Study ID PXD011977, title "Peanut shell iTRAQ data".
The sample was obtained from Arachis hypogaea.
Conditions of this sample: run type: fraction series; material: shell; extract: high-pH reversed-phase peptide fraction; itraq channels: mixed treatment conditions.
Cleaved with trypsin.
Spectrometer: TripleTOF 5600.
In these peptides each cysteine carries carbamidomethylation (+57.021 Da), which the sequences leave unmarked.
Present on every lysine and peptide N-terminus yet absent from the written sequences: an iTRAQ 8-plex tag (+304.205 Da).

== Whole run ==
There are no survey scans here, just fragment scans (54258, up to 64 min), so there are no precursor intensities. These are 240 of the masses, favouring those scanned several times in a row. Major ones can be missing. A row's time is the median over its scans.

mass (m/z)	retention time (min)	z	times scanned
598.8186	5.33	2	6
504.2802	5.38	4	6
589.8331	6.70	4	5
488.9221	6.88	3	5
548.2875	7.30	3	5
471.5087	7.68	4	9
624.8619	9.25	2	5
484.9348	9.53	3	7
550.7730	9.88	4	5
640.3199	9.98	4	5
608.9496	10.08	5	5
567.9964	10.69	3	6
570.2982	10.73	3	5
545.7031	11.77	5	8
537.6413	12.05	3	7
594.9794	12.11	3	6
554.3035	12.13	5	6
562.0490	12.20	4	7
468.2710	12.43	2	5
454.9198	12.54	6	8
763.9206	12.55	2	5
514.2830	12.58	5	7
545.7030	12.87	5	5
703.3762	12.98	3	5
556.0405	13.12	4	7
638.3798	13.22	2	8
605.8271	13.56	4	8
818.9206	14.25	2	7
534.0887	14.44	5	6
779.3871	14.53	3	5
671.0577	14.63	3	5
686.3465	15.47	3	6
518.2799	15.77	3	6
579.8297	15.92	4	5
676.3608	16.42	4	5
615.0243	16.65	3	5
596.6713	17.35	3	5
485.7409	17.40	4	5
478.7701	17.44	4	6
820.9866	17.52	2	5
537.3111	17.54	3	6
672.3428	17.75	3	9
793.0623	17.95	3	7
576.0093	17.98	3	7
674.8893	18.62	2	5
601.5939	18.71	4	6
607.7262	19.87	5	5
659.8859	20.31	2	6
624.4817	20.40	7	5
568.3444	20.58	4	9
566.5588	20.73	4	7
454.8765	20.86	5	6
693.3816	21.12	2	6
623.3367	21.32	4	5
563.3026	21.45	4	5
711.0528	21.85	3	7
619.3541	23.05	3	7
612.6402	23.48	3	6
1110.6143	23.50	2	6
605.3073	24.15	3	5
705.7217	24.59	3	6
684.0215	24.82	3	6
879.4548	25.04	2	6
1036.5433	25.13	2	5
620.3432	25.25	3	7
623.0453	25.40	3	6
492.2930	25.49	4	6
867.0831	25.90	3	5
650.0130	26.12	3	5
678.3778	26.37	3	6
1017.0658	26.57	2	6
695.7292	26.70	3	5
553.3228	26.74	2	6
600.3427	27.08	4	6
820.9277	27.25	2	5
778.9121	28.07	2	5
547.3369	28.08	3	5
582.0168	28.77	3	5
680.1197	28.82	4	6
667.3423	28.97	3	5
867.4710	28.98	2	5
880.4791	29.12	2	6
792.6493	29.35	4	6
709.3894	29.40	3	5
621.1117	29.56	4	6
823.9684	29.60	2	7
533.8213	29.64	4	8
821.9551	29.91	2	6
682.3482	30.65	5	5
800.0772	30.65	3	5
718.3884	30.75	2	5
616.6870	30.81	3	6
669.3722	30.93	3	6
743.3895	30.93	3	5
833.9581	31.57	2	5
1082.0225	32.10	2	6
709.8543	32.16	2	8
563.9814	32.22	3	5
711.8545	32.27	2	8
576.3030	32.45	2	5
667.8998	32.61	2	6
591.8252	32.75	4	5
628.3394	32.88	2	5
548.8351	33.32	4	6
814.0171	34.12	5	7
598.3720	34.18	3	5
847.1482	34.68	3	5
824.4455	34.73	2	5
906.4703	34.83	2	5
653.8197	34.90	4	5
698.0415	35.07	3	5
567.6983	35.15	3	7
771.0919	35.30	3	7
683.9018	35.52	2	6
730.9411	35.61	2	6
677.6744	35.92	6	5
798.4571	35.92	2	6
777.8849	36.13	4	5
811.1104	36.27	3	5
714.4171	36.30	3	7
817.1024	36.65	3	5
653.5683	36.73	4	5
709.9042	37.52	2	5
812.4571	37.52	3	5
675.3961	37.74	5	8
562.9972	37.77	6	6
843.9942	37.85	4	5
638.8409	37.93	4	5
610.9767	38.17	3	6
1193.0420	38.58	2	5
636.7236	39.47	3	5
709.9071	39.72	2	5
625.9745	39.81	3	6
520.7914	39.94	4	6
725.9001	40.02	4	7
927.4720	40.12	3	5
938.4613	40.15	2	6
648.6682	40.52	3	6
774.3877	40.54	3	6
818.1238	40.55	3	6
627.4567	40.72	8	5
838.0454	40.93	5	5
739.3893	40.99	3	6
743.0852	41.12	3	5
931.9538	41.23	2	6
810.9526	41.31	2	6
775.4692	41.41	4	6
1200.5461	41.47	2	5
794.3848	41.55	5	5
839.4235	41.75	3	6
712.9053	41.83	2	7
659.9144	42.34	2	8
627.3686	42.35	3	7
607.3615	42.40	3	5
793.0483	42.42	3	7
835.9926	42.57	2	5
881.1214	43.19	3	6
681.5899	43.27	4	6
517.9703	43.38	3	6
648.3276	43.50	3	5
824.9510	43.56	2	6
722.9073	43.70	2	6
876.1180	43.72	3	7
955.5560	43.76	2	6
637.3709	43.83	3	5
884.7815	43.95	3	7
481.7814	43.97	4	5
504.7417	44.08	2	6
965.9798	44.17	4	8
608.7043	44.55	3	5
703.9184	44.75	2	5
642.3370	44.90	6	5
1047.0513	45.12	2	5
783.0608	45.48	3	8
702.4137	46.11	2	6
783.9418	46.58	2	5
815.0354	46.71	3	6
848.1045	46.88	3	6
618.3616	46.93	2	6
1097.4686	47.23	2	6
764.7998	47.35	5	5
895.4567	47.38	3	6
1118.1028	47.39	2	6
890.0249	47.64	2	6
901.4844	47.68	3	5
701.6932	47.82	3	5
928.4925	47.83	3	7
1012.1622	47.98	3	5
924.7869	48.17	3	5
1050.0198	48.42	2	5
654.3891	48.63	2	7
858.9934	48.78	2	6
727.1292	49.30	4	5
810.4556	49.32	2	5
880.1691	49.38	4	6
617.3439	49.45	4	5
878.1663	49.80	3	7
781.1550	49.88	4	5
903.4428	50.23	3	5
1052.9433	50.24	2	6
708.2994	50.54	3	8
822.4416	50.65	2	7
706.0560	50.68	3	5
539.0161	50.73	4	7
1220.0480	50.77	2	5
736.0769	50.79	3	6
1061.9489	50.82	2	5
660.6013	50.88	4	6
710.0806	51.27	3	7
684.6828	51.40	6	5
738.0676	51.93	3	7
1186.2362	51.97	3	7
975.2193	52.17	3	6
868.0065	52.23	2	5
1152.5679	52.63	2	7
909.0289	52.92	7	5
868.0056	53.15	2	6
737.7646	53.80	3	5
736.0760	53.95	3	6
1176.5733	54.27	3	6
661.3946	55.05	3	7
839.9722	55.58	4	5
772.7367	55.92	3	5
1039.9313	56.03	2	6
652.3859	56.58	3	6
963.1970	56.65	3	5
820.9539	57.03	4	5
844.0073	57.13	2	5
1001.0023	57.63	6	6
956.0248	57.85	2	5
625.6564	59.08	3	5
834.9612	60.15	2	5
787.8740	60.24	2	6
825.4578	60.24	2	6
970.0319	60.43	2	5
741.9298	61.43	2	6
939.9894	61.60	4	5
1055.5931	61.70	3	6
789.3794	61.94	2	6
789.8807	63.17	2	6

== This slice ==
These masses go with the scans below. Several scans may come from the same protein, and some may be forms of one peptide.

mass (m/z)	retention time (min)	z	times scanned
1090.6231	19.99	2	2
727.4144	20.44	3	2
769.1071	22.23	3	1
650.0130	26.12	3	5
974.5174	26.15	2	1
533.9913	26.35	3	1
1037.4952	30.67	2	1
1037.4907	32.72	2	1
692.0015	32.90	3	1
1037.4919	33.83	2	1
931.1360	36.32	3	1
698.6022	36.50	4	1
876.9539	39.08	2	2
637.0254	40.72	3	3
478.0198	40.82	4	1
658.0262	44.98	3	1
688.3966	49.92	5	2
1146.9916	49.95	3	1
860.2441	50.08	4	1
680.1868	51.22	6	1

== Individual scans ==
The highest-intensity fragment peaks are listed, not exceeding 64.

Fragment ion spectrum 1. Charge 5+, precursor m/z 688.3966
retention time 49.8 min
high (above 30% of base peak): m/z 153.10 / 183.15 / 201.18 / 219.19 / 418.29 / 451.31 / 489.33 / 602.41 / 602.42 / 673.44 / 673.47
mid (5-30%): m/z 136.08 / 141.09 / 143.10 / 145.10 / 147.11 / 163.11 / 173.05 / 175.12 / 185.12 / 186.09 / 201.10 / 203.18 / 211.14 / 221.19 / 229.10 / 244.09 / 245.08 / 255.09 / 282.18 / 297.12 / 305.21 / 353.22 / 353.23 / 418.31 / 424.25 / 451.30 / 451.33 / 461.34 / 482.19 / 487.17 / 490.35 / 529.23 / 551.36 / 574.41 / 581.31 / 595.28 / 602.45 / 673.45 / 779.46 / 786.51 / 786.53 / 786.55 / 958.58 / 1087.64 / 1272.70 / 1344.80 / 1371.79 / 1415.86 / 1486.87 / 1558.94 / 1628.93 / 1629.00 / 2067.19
Matched peaks: b2 489.33 | b1 418.29 | b3 602.42 | y1 451.31 | whole tag 305.21 | internal PIA 282.18 | b10 1272.70 | b5 786.53 | b7 958.58 | b8 1087.64 | internal PIAA 353.22 | y7 1415.86 | a2 461.34 | y10 1628.93 | y6 1344.80 | y14 2067.19 | y9(2+) 779.46 | y8 1486.87 | y4(2+) 551.36 | internal PIAAA 424.25 | a3 574.41 | b4 673.45 | b11 1371.79
Top hit: LALALGDENAVPMPIAAAANEAFKK
ID confidence: confident, 99%
Protein: Glyoxylate/succinic semialdehyde reductase (Ahy_A02g009788, A0A445EID0)

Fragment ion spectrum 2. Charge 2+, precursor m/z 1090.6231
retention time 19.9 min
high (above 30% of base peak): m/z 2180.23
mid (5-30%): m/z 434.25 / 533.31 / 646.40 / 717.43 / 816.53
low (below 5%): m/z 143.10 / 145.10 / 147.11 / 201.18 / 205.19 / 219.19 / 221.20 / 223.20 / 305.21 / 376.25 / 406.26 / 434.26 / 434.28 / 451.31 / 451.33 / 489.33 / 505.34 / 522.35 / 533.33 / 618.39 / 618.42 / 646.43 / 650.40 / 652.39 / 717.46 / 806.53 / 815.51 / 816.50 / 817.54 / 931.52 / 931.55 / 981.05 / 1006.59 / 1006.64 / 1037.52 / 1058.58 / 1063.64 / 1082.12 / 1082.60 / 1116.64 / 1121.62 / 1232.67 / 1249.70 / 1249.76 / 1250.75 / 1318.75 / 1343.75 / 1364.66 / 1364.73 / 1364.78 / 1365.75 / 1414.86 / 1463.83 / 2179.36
Matched peaks: p 2180.23 | b4 717.43 | b3 646.40 | y1 451.31 | b2 533.33 | b1 434.26 | b5 816.50 | y10 1364.73 | b6 931.55 | y2 522.35 | y3 650.40 | y9 1249.70 | y7 1006.59 | y11 1463.83 | p-NH3(2+) 1082.12 | y8 1121.62 | a1 406.26 | y9-NH3 1232.67 | a3 618.42 | y1-NH3 434.28 | a2 505.34
Top hit: EVIAVN[Deamidated]QDSLGVQAK
ID confidence: confident, 98%
Protein: Alpha-galactosidase (Ahy_A10g050066, A0A445B8K1)

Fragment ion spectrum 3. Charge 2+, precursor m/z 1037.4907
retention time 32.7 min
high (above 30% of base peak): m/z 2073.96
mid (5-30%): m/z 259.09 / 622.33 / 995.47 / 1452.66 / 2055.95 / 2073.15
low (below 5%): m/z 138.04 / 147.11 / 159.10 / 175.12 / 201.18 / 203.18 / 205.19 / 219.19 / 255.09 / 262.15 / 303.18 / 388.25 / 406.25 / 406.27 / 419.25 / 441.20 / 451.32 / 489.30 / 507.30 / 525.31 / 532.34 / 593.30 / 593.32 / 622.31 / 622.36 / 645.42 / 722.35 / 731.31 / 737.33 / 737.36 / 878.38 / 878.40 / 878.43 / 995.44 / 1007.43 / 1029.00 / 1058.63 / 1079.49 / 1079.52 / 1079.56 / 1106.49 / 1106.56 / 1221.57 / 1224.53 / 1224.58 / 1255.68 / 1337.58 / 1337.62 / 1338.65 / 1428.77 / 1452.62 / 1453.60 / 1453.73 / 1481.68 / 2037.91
Matched peaks: p 2073.96 | y8 995.47 | y12 1452.66 | b3 622.33 | y5 593.30 | y11 1337.62 | b4 737.36 | b2 507.30 | y1 175.12 | y10 1224.53 | y6 722.35 | b7 1079.52 | y2 262.15 | b2-H2O 489.30 | b10 1481.68
Top hit: TTN[Deamidated]DINDSWESMISR
ID confidence: confident, 99%
Protein: a variant or close relative of Alpha-galactosidase (Ahy_A10g050066, A0A445B8K1)

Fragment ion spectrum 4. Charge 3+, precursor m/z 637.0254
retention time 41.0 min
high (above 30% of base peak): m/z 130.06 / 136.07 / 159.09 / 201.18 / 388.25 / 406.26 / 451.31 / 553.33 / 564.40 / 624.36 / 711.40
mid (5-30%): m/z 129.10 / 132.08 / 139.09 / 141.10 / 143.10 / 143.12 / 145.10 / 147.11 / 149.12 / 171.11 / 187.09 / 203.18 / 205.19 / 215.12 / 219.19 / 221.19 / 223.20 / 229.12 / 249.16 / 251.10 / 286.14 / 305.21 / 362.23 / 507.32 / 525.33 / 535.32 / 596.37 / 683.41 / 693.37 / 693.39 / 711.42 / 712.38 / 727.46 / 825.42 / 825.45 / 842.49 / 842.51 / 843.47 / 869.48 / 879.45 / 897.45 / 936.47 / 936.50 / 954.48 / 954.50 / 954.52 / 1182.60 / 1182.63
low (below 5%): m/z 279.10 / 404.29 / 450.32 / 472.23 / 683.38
Matched peaks: y1 451.31 | immonium W 159.09 | b3 624.36 | immonium Y 136.07 | y2 564.40 | b2 553.33 | b4 711.40 | b1 406.26 | b6 954.50 | internal DY-CO 251.10 | b2-H2O 535.32 | y3 727.46 | internal GI-CO 143.12 | whole tag 305.21 | a2 525.33 | y4-NH3 825.45 | y4 842.49 | b8 1182.60 | a3 596.37 | b5-H2O 879.45 | internal GI 171.11 | b6-H2O 936.47 | internal GID 286.14 | internal DY 279.10
Top hit: TFASWGIDYLK
ID confidence: confident, 99%
Protein: Alpha-galactosidase (Ahy_A10g050066, A0A445B8K1)

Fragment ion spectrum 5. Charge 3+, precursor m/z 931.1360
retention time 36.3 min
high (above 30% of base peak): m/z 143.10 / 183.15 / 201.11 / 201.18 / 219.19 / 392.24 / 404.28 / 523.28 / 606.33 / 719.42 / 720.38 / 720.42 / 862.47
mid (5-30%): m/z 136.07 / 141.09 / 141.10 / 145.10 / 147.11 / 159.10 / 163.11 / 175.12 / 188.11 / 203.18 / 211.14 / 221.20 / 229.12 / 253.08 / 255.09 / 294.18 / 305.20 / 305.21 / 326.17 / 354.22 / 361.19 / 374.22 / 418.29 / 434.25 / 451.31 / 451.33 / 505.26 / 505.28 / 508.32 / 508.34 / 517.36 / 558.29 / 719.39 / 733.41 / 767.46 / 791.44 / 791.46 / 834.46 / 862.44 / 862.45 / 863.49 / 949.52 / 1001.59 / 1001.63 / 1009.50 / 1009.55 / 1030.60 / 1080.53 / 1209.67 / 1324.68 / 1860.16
Matched peaks: y4 720.42 | y3-NH3 606.33 | b2 523.28 | b5 862.47 | immonium Y 136.07 | y2 508.34 | b4 733.41 | whole tag 305.21 | y7 1001.59 | b6 1009.55 | y5 791.46 | b2-H2O 505.28 | internal DPI 326.17
Top hit: SMPIEFAEDSTYDPIAPDGK
ID confidence: probable, 90%
Protein: SGNH hydrolase-type esterase domain-containing protein (Ahy_B04g073034, A0A444ZPA9)

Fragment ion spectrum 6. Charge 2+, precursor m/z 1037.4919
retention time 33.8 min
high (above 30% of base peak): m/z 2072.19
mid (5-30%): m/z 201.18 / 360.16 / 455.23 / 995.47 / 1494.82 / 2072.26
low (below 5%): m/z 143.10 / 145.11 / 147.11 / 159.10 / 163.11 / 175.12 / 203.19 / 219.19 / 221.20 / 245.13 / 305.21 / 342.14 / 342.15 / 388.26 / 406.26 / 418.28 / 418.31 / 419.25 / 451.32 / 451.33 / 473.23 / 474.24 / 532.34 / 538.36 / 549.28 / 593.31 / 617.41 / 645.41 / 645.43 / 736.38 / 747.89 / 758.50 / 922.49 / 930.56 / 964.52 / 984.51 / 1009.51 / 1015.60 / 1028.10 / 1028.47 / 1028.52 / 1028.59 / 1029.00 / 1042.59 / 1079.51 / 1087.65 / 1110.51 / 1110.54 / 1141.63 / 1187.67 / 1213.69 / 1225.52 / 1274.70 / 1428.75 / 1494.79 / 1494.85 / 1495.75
The same precursor as scan 3. A modification may sit on another residue here, which would move the fragments between the two sites. Recurring here: scan 3's b7, y1 and y8.
Matched peaks: y8 995.47 | y2-NH3 245.13 | p-H2O(2+) 1028.47 | b4 736.38 | y1 175.12 | b1 406.26 | p-NH3(2+) 1029.00 | y5 593.31 | y10 1225.52 | b7 1079.51 | y9 1110.51
Top hit: TTNDIN[Deamidated]DSWESMISR
ID confidence: likely, 80%
Protein: a variant or close relative of Alpha-galactosidase (Ahy_A10g050066, A0A445B8K1), if the peptide is right

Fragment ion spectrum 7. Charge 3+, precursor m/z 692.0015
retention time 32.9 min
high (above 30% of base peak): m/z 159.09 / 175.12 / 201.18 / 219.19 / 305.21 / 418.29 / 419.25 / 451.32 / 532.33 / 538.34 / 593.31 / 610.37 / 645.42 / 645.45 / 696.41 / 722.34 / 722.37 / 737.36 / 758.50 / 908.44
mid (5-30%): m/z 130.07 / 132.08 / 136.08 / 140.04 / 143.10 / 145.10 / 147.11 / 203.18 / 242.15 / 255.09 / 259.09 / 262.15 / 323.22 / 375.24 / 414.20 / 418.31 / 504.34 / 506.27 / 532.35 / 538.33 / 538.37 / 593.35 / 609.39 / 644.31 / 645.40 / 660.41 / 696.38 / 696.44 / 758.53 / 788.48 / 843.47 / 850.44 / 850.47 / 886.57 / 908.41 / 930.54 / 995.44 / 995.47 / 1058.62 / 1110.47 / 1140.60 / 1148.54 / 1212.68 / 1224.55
Same neutral mass as scan 3, in a different charge state and at about the same time. Recurring here: scan 3's b4, y1, y2, y5, y6, y8 and y10.
Matched peaks: b4 737.36 | immonium W 159.09 | y5 593.31 | y6 722.34 | whole tag 305.21 | y1 175.12 | y7 908.44 | y8 995.47 | y2 262.15 | b5 850.44 | y10 1224.55 | b8-H2O 1148.54 | y9 1110.47 | y3 375.24 | y4 506.27
Top hit: TTN[Deamidated]DINDSWESMISR
ID confidence: probable, 95%
Protein: a variant or close relative of Alpha-galactosidase (Ahy_A10g050066, A0A445B8K1)

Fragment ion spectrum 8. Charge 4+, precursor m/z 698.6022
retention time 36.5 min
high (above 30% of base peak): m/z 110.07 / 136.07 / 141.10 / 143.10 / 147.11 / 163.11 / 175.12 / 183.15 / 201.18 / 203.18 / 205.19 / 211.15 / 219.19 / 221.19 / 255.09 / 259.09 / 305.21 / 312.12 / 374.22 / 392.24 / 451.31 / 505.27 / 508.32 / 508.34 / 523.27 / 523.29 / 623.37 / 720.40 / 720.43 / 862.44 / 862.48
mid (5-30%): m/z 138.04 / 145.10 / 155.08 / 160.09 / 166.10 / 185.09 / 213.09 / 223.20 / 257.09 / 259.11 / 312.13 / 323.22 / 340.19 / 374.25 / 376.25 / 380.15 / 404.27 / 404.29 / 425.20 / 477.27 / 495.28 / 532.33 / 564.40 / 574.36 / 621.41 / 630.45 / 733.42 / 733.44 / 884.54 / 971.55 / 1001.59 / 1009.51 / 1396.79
Same neutral mass as scan 5, at another charge and at about the same time. Recurring here: scan 5's b4, b5, y2 and y7.
Matched peaks: y1 451.31 | b2 523.29 | b5 862.48 | immonium Y 136.07 | b1 392.24 | y2 508.34 | y3 623.37 | b2-H2O 505.27 | whole tag 305.21 | b4 733.42 | b6 1009.51 | a2 495.28 | y7 1001.59 | internal PIE 340.19
Top hit: SMPIEFAEDSTYDPIAPDGK
ID confidence: probable, 90%
Protein: SGNH hydrolase-type esterase domain-containing protein (Ahy_B04g073034, A0A444ZPA9)

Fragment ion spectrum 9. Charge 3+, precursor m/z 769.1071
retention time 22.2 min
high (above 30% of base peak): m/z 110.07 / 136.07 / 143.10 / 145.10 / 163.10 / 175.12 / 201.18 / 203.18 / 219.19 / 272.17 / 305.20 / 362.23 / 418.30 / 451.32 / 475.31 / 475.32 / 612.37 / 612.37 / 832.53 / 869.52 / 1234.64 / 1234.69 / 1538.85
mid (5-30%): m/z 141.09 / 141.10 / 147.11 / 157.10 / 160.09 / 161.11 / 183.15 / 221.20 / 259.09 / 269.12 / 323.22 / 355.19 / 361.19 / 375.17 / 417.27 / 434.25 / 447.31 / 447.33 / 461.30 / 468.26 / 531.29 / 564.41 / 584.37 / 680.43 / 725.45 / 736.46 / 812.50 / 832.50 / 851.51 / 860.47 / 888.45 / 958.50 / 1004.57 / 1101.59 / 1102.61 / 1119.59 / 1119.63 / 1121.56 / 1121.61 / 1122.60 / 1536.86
Matched peaks: b1 362.23 | immonium H 110.07 | y1 451.32 | b2 475.32 | b3 612.37 | y5 832.53 | immonium Y 136.07 | b6 869.52 | b8-H2O 1101.59 | b8 1119.63 | a3 584.37 | b4 725.45 | a2 447.33 | y2 564.41 | b6-H2O 851.51 | b5 812.50
Top hit: GIHLSGYSPLGSPGNLK
ID confidence: confident, 99%
Protein: NADP-dependent oxidoreductase domain-containing protein (Ahy_B02g060783, A0A445AJH5)

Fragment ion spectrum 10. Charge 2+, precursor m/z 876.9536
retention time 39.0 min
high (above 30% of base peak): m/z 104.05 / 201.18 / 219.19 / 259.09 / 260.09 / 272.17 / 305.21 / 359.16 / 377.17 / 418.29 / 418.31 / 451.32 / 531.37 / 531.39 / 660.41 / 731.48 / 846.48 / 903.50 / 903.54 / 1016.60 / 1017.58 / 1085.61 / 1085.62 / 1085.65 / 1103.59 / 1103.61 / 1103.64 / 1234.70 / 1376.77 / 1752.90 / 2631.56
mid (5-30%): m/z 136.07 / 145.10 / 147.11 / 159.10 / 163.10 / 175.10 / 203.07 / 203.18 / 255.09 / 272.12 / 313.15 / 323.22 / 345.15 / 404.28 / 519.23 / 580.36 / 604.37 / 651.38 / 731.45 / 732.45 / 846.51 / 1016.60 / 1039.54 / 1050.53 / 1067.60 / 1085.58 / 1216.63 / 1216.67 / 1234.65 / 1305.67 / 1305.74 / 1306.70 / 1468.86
Matched peaks: b8-H2O 1085.62 | b8 1103.64 | b1 418.29 | b3 660.41 | y4 377.17 | b6 903.50 | whole tag 305.21 | b2 531.37 | b5 846.48 | immonium M 104.05 | y4-H2O 359.16 | b9-H2O 1216.67 | y6 519.23 | b9 1234.65 | b10 1305.67 | y2 175.10 | b7 1016.60 | b4 731.45
Top hit: LIEAN[Deamidated]GLSMAASN[Deamidated]GV
ID confidence: confident, 98%
Protein: Cytosolic Fe-S cluster assembly factor NBP35 (NBP35, A0A445C0T1)

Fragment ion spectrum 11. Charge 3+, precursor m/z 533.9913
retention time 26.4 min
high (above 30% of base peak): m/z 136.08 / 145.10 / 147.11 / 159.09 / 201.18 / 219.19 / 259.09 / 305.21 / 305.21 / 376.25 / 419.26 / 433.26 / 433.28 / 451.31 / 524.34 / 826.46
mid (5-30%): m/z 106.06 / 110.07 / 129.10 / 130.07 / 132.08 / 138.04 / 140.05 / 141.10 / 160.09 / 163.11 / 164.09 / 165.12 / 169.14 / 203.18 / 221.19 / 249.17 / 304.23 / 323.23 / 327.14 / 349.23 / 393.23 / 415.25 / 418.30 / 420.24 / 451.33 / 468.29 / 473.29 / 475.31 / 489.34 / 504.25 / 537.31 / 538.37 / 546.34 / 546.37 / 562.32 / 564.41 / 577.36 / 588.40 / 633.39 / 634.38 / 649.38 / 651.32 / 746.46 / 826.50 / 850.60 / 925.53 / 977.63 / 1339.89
Matched peaks: none made
Top hit: no confident match

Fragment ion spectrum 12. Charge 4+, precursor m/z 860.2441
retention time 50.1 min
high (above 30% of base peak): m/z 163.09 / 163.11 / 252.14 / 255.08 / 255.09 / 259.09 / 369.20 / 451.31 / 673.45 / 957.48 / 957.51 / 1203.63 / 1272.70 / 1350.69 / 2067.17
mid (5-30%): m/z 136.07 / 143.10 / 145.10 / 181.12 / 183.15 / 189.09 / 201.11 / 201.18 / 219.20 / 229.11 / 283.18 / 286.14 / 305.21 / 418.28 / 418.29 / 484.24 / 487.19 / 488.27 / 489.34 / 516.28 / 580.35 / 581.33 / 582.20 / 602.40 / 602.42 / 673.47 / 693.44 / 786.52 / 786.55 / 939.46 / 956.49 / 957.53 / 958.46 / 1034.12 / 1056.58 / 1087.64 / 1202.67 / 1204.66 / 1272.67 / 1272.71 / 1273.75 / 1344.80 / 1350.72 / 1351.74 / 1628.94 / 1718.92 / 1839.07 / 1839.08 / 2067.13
The same neutral mass as scan 1, at another charge and at about the same time. Shared peaks include that scan's b4, b5, b8, b10, y1, y6, y10 and y14.
Matched peaks: y14 2067.17 | y1 451.31 | b4 673.45 | b2 489.34 | y12 1839.08 | b1 418.29 | b8 1087.64 | b10 1272.71 | b5 786.55 | y6 1344.80 | y10 1628.94 | b3 602.42
Top hit: LALALGDENAVPMPIAAAANEAFKK
ID confidence: confident, 99%
Protein: Glyoxylate/succinic semialdehyde reductase (Ahy_A02g009788, A0A445EID0)

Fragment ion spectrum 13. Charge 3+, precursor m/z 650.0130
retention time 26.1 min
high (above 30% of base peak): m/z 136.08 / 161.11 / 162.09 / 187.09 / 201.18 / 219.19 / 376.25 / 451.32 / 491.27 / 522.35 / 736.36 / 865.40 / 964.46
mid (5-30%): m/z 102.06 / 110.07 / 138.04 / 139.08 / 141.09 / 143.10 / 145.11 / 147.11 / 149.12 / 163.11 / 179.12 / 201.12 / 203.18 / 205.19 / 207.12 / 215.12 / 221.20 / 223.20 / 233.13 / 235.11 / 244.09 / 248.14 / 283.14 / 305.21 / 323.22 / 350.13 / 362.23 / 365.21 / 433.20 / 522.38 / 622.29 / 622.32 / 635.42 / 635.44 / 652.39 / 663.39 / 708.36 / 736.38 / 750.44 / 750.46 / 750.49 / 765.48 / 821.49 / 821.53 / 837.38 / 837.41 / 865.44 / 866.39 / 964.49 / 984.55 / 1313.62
Matched peaks: immonium Y 136.08 | b5 865.40 | b2 491.27 | y1 451.32 | y2 522.35 | b6 964.46 | b1 376.25 | b4 736.36 | internal YAD 350.13 | b3 622.32 | whole tag 305.21 | internal YA 235.11 | y5 821.49 | y4 750.46 | y3 635.44 | internal NE 244.09 | a4 708.36 | y6 984.55 | immonium E 102.06
Top hit: ADMNEVYADLAK
ID confidence: confident, 99%
Protein: Alpha-galactosidase (Ahy_A10g050066, A0A445B8K1)

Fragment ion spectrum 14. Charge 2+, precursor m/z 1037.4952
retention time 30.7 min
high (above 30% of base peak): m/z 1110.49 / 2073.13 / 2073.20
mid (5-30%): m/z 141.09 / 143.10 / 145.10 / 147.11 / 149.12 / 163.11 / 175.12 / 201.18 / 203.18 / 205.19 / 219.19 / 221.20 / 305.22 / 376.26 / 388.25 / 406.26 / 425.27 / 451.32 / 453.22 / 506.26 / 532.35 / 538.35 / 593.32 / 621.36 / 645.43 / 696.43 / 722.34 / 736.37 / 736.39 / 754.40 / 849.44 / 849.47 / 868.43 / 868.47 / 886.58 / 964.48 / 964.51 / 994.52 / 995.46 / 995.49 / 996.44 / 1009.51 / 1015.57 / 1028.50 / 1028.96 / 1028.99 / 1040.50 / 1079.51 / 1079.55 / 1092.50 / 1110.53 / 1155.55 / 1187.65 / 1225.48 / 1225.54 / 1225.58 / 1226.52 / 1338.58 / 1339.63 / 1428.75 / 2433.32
The same neutral mass as scan 7, in a different charge state, but 2 min earlier. A modification may sit on another residue here, which would move the fragments between the two sites. The peaks in common include scan 7's y1, y5, y6, y8 and y9.
Matched peaks: y9 1110.49 | y8 995.46 | b4 736.37 | y5 593.32 | y1 175.12 | b6 964.48 | p-H2O(2+) 1028.50 | b5 849.47 | p-NH3(2+) 1028.99 | b1 406.26 | b3 621.36 | y6 722.34 | y11 1338.58 | b7 1079.51 | y9-H2O 1092.50
Top hit: TTNDIN[Deamidated]DSWESMISR
ID confidence: confident, 99%
Protein: a variant or close relative of Alpha-galactosidase (Ahy_A10g050066, A0A445B8K1)

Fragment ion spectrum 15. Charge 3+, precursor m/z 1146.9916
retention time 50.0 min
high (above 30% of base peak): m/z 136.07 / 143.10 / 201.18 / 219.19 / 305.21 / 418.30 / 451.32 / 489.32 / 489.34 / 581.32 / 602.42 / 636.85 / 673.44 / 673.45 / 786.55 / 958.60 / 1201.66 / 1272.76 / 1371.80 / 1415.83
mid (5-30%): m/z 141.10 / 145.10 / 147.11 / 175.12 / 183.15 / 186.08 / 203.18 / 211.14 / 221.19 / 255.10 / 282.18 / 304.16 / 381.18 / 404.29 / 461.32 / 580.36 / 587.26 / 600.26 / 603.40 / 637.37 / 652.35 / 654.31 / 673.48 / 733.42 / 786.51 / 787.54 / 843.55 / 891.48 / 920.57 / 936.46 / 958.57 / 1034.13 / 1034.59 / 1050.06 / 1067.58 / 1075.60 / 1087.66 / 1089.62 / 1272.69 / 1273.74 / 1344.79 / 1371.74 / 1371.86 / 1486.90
Matched peaks: b4 673.45 | b1 418.30 | b2 489.34 | b3 602.42 | y1 451.32 | b7 958.60 | b9 1201.66 | b5 786.55 | y7 1415.83 | b11 1371.80 | internal PMPIAA 581.32 | y6 1344.79 | y8 1486.90 | b6 843.55 | b10 1272.69
Top hit: LALALGDENAVPMPIAAAANEAFKK isolated at M+1
ID confidence: probable, 85%
Other possibilities: LALALGDENAVPMPIAAAAN[Deamidated]EAFKK [unlikely, 15%]
Protein: Glyoxylate/succinic semialdehyde reductase (Ahy_A02g009788, A0A445EID0)

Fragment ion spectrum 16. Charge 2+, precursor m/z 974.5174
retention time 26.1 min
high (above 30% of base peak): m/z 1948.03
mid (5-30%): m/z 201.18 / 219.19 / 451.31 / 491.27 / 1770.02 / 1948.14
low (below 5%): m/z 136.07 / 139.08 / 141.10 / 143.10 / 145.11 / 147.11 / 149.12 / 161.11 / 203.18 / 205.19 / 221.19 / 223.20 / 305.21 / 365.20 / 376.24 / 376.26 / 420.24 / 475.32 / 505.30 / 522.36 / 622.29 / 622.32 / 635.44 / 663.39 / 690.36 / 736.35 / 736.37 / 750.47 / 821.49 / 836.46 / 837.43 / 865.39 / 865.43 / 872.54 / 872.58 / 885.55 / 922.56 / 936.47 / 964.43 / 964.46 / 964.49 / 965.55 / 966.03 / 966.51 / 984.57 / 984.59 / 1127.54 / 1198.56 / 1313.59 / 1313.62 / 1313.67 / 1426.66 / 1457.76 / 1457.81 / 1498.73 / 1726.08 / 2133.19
The same neutral mass as scan 13, at another charge and at about the same time. Shared peaks include that scan's b5, b6, y1, y2, y3, y4, y5 and y6.
Matched peaks: b2 491.27 | y1 451.31 | whole tag 305.21 | b5 865.39 | y3 635.44 | b9 1313.59 | b6 964.46 | b1 376.26 | y2 522.36 | y6 984.57 | y10 1457.76 | b7 1127.54 | y5 821.49 | b4 736.35 | a6 936.47 | b8 1198.56 | immonium Y 136.07 | b10 1426.66 | b3 622.32 | y4 750.47
Top hit: ADMNEVYADLAK
ID confidence: confident, 99%
Protein: Alpha-galactosidase (Ahy_A10g050066, A0A445B8K1)

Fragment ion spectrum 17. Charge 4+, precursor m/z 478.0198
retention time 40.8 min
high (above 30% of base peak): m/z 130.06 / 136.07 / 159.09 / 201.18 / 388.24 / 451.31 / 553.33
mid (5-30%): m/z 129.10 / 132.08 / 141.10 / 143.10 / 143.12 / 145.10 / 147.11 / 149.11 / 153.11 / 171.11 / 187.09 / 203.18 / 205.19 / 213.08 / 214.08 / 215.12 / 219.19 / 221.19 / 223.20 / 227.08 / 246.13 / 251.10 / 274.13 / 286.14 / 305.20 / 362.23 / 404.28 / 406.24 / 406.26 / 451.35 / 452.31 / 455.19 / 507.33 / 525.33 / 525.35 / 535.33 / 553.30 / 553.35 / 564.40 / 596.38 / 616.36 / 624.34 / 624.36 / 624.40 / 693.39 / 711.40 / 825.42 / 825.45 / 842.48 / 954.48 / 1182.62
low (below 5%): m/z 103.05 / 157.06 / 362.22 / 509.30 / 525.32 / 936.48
Same neutral mass as scan 4, in a different charge state and at about the same time. Recurring here: scan 4's b1, b2, b3, b4, b8, y1, y2 and y4.
Matched peaks: immonium Y 136.07 | y1 451.31 | immonium W 159.09 | b2 553.33 | b1 406.26 | y2 564.40 | b4 711.40 | b3 624.36 | b4-H2O 693.39 | b2-H2O 535.33 | internal GID 286.14 | b8 1182.62 | a2 525.33 | y4 842.48 | b6-H2O 936.48
Top hit: TFASWGIDYLK
ID confidence: confident, 99%
Protein: Alpha-galactosidase (Ahy_A10g050066, A0A445B8K1)

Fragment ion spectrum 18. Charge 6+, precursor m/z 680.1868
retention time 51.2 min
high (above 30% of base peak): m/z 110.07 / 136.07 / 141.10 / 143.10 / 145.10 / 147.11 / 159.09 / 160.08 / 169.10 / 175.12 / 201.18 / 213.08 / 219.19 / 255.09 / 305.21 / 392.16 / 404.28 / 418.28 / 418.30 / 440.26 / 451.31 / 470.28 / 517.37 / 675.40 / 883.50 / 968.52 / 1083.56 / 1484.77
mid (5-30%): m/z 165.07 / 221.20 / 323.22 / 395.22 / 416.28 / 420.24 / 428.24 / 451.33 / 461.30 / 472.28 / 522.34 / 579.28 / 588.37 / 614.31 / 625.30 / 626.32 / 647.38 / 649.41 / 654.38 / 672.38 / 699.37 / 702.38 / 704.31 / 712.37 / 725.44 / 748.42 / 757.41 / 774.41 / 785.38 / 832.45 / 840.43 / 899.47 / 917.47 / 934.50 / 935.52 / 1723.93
Matched peaks: none made
Top hit: no reliable match

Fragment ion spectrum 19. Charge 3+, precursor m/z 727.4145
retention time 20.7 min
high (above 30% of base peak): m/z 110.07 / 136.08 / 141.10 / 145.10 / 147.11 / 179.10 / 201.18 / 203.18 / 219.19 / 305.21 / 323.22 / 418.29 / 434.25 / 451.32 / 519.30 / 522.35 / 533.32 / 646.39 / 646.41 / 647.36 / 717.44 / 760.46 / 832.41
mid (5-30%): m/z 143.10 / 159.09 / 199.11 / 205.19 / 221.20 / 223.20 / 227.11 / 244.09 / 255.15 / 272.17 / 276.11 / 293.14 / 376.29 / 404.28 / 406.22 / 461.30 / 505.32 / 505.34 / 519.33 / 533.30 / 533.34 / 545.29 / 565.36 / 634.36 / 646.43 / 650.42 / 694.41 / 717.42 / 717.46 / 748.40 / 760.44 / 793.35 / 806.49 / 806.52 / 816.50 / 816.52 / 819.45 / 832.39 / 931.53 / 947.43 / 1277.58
Same neutral mass as scan 2, at another charge. The peaks in common include that scan's b1, b2, b3, b4, b6, y1 and y2.
Matched peaks: y1 451.32 | b1 434.25 | b3 646.41 | b2 533.32 | b4 717.44 | whole tag 305.21 | y2 522.35 | y3 650.42 | b5 816.52 | a2 505.32 | y5 806.49 | b6 931.53
Top hit: EVIAVN[Deamidated]QDSLGVQAK
ID confidence: confident, 98%
Protein: Alpha-galactosidase (Ahy_A10g050066, A0A445B8K1)

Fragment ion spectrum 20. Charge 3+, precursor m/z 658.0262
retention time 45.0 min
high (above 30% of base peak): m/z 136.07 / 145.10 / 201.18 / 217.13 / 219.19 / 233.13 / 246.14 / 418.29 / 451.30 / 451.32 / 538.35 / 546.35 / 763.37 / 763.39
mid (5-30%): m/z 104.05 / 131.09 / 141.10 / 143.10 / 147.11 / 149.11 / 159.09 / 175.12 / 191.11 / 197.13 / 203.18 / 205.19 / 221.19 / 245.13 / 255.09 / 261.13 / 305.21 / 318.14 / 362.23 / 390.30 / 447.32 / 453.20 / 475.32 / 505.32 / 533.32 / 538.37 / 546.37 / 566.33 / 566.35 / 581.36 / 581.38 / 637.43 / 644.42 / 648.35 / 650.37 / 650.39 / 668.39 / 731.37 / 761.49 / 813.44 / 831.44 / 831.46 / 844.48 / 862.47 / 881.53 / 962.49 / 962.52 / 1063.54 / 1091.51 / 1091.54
Matched peaks: immonium Y 136.07 | b1 418.29 | y1 451.32 | y2 538.35 | b3-H2O 650.39 | b4 831.46 | whole tag 305.21 | b3 668.39 | y5 881.53 | y3 637.43 | b2 581.36 | immonium M 104.05 | a1 390.30 | b5 962.49 | b6 1091.54 | b4-H2O 813.44 | a6 1063.54
Top hit: LYSYMEPFVSK
ID confidence: confident, 99%
Protein: FAD-binding PCMH-type domain-containing protein (Ahy_A03g010437, A0A445DMK1)

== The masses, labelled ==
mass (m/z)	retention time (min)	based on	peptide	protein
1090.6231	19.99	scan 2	EVIAVN[Deamidated]QDSLGVQAK	Alpha-galactosidase (A0A445B8K1)
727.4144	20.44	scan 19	EVIAVN[Deamidated]QDSLGVQAK	Alpha-galactosidase (A0A445B8K1)
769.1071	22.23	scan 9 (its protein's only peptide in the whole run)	GIHLSGYSPLGSPGNLK	NADP-dependent oxidoreductase domain-containing protein (A0A445AJH5) (rests on one peptide)
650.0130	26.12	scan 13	ADMNEVYADLAK	Alpha-galactosidase (A0A445B8K1)
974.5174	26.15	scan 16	ADMNEVYADLAK	Alpha-galactosidase (A0A445B8K1)
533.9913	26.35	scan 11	unknown	-
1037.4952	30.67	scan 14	TTNDIN[Deamidated]DSWESMISR	a variant or close relative of Alpha-galactosidase (A0A445B8K1)
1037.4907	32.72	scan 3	TTN[Deamidated]DINDSWESMISR	a variant or close relative of Alpha-galactosidase (A0A445B8K1)
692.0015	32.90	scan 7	TTN[Deamidated]DINDSWESMISR	a variant or close relative of Alpha-galactosidase (A0A445B8K1)
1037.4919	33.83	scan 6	TTNDIN[Deamidated]DSWESMISR (uncertain)	a variant or close relative of Alpha-galactosidase (A0A445B8K1), if the peptide is right
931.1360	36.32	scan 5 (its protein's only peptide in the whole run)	SMPIEFAEDSTYDPIAPDGK	SGNH hydrolase-type esterase domain-containing protein (A0A444ZPA9) (rests on one peptide)
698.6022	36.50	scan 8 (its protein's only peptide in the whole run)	SMPIEFAEDSTYDPIAPDGK	SGNH hydrolase-type esterase domain-containing protein (A0A444ZPA9) (rests on one peptide)
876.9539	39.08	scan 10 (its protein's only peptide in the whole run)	LIEAN[Deamidated]GLSMAASN[Deamidated]GV	NBP35 (rests on one peptide)
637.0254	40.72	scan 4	TFASWGIDYLK	Alpha-galactosidase (A0A445B8K1)
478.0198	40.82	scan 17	TFASWGIDYLK	Alpha-galactosidase (A0A445B8K1)
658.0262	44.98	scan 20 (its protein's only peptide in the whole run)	LYSYMEPFVSK	FAD-binding PCMH-type domain-containing protein (A0A445DMK1) (rests on one peptide)
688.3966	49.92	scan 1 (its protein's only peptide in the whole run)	LALALGDENAVPMPIAAAANEAFKK	Glyoxylate/succinic semialdehyde reductase (A0A445EID0) (rests on one peptide)
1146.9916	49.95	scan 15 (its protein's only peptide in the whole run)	LALALGDENAVPMPIAAAANEAFKK isolated at M+1	Glyoxylate/succinic semialdehyde reductase (A0A445EID0) (rests on one peptide)
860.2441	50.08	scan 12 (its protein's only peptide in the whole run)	LALALGDENAVPMPIAAAANEAFKK	Glyoxylate/succinic semialdehyde reductase (A0A445EID0) (rests on one peptide)
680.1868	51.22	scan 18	unknown	-

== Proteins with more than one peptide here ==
- Scans 2, 3, 4, 7, 13, 14, 16, 17 and 19: 4 peptides of Alpha-galactosidase (Ahy_A10g050066, A0A445B8K1) or of its close relatives. Scan 6 may belong here too.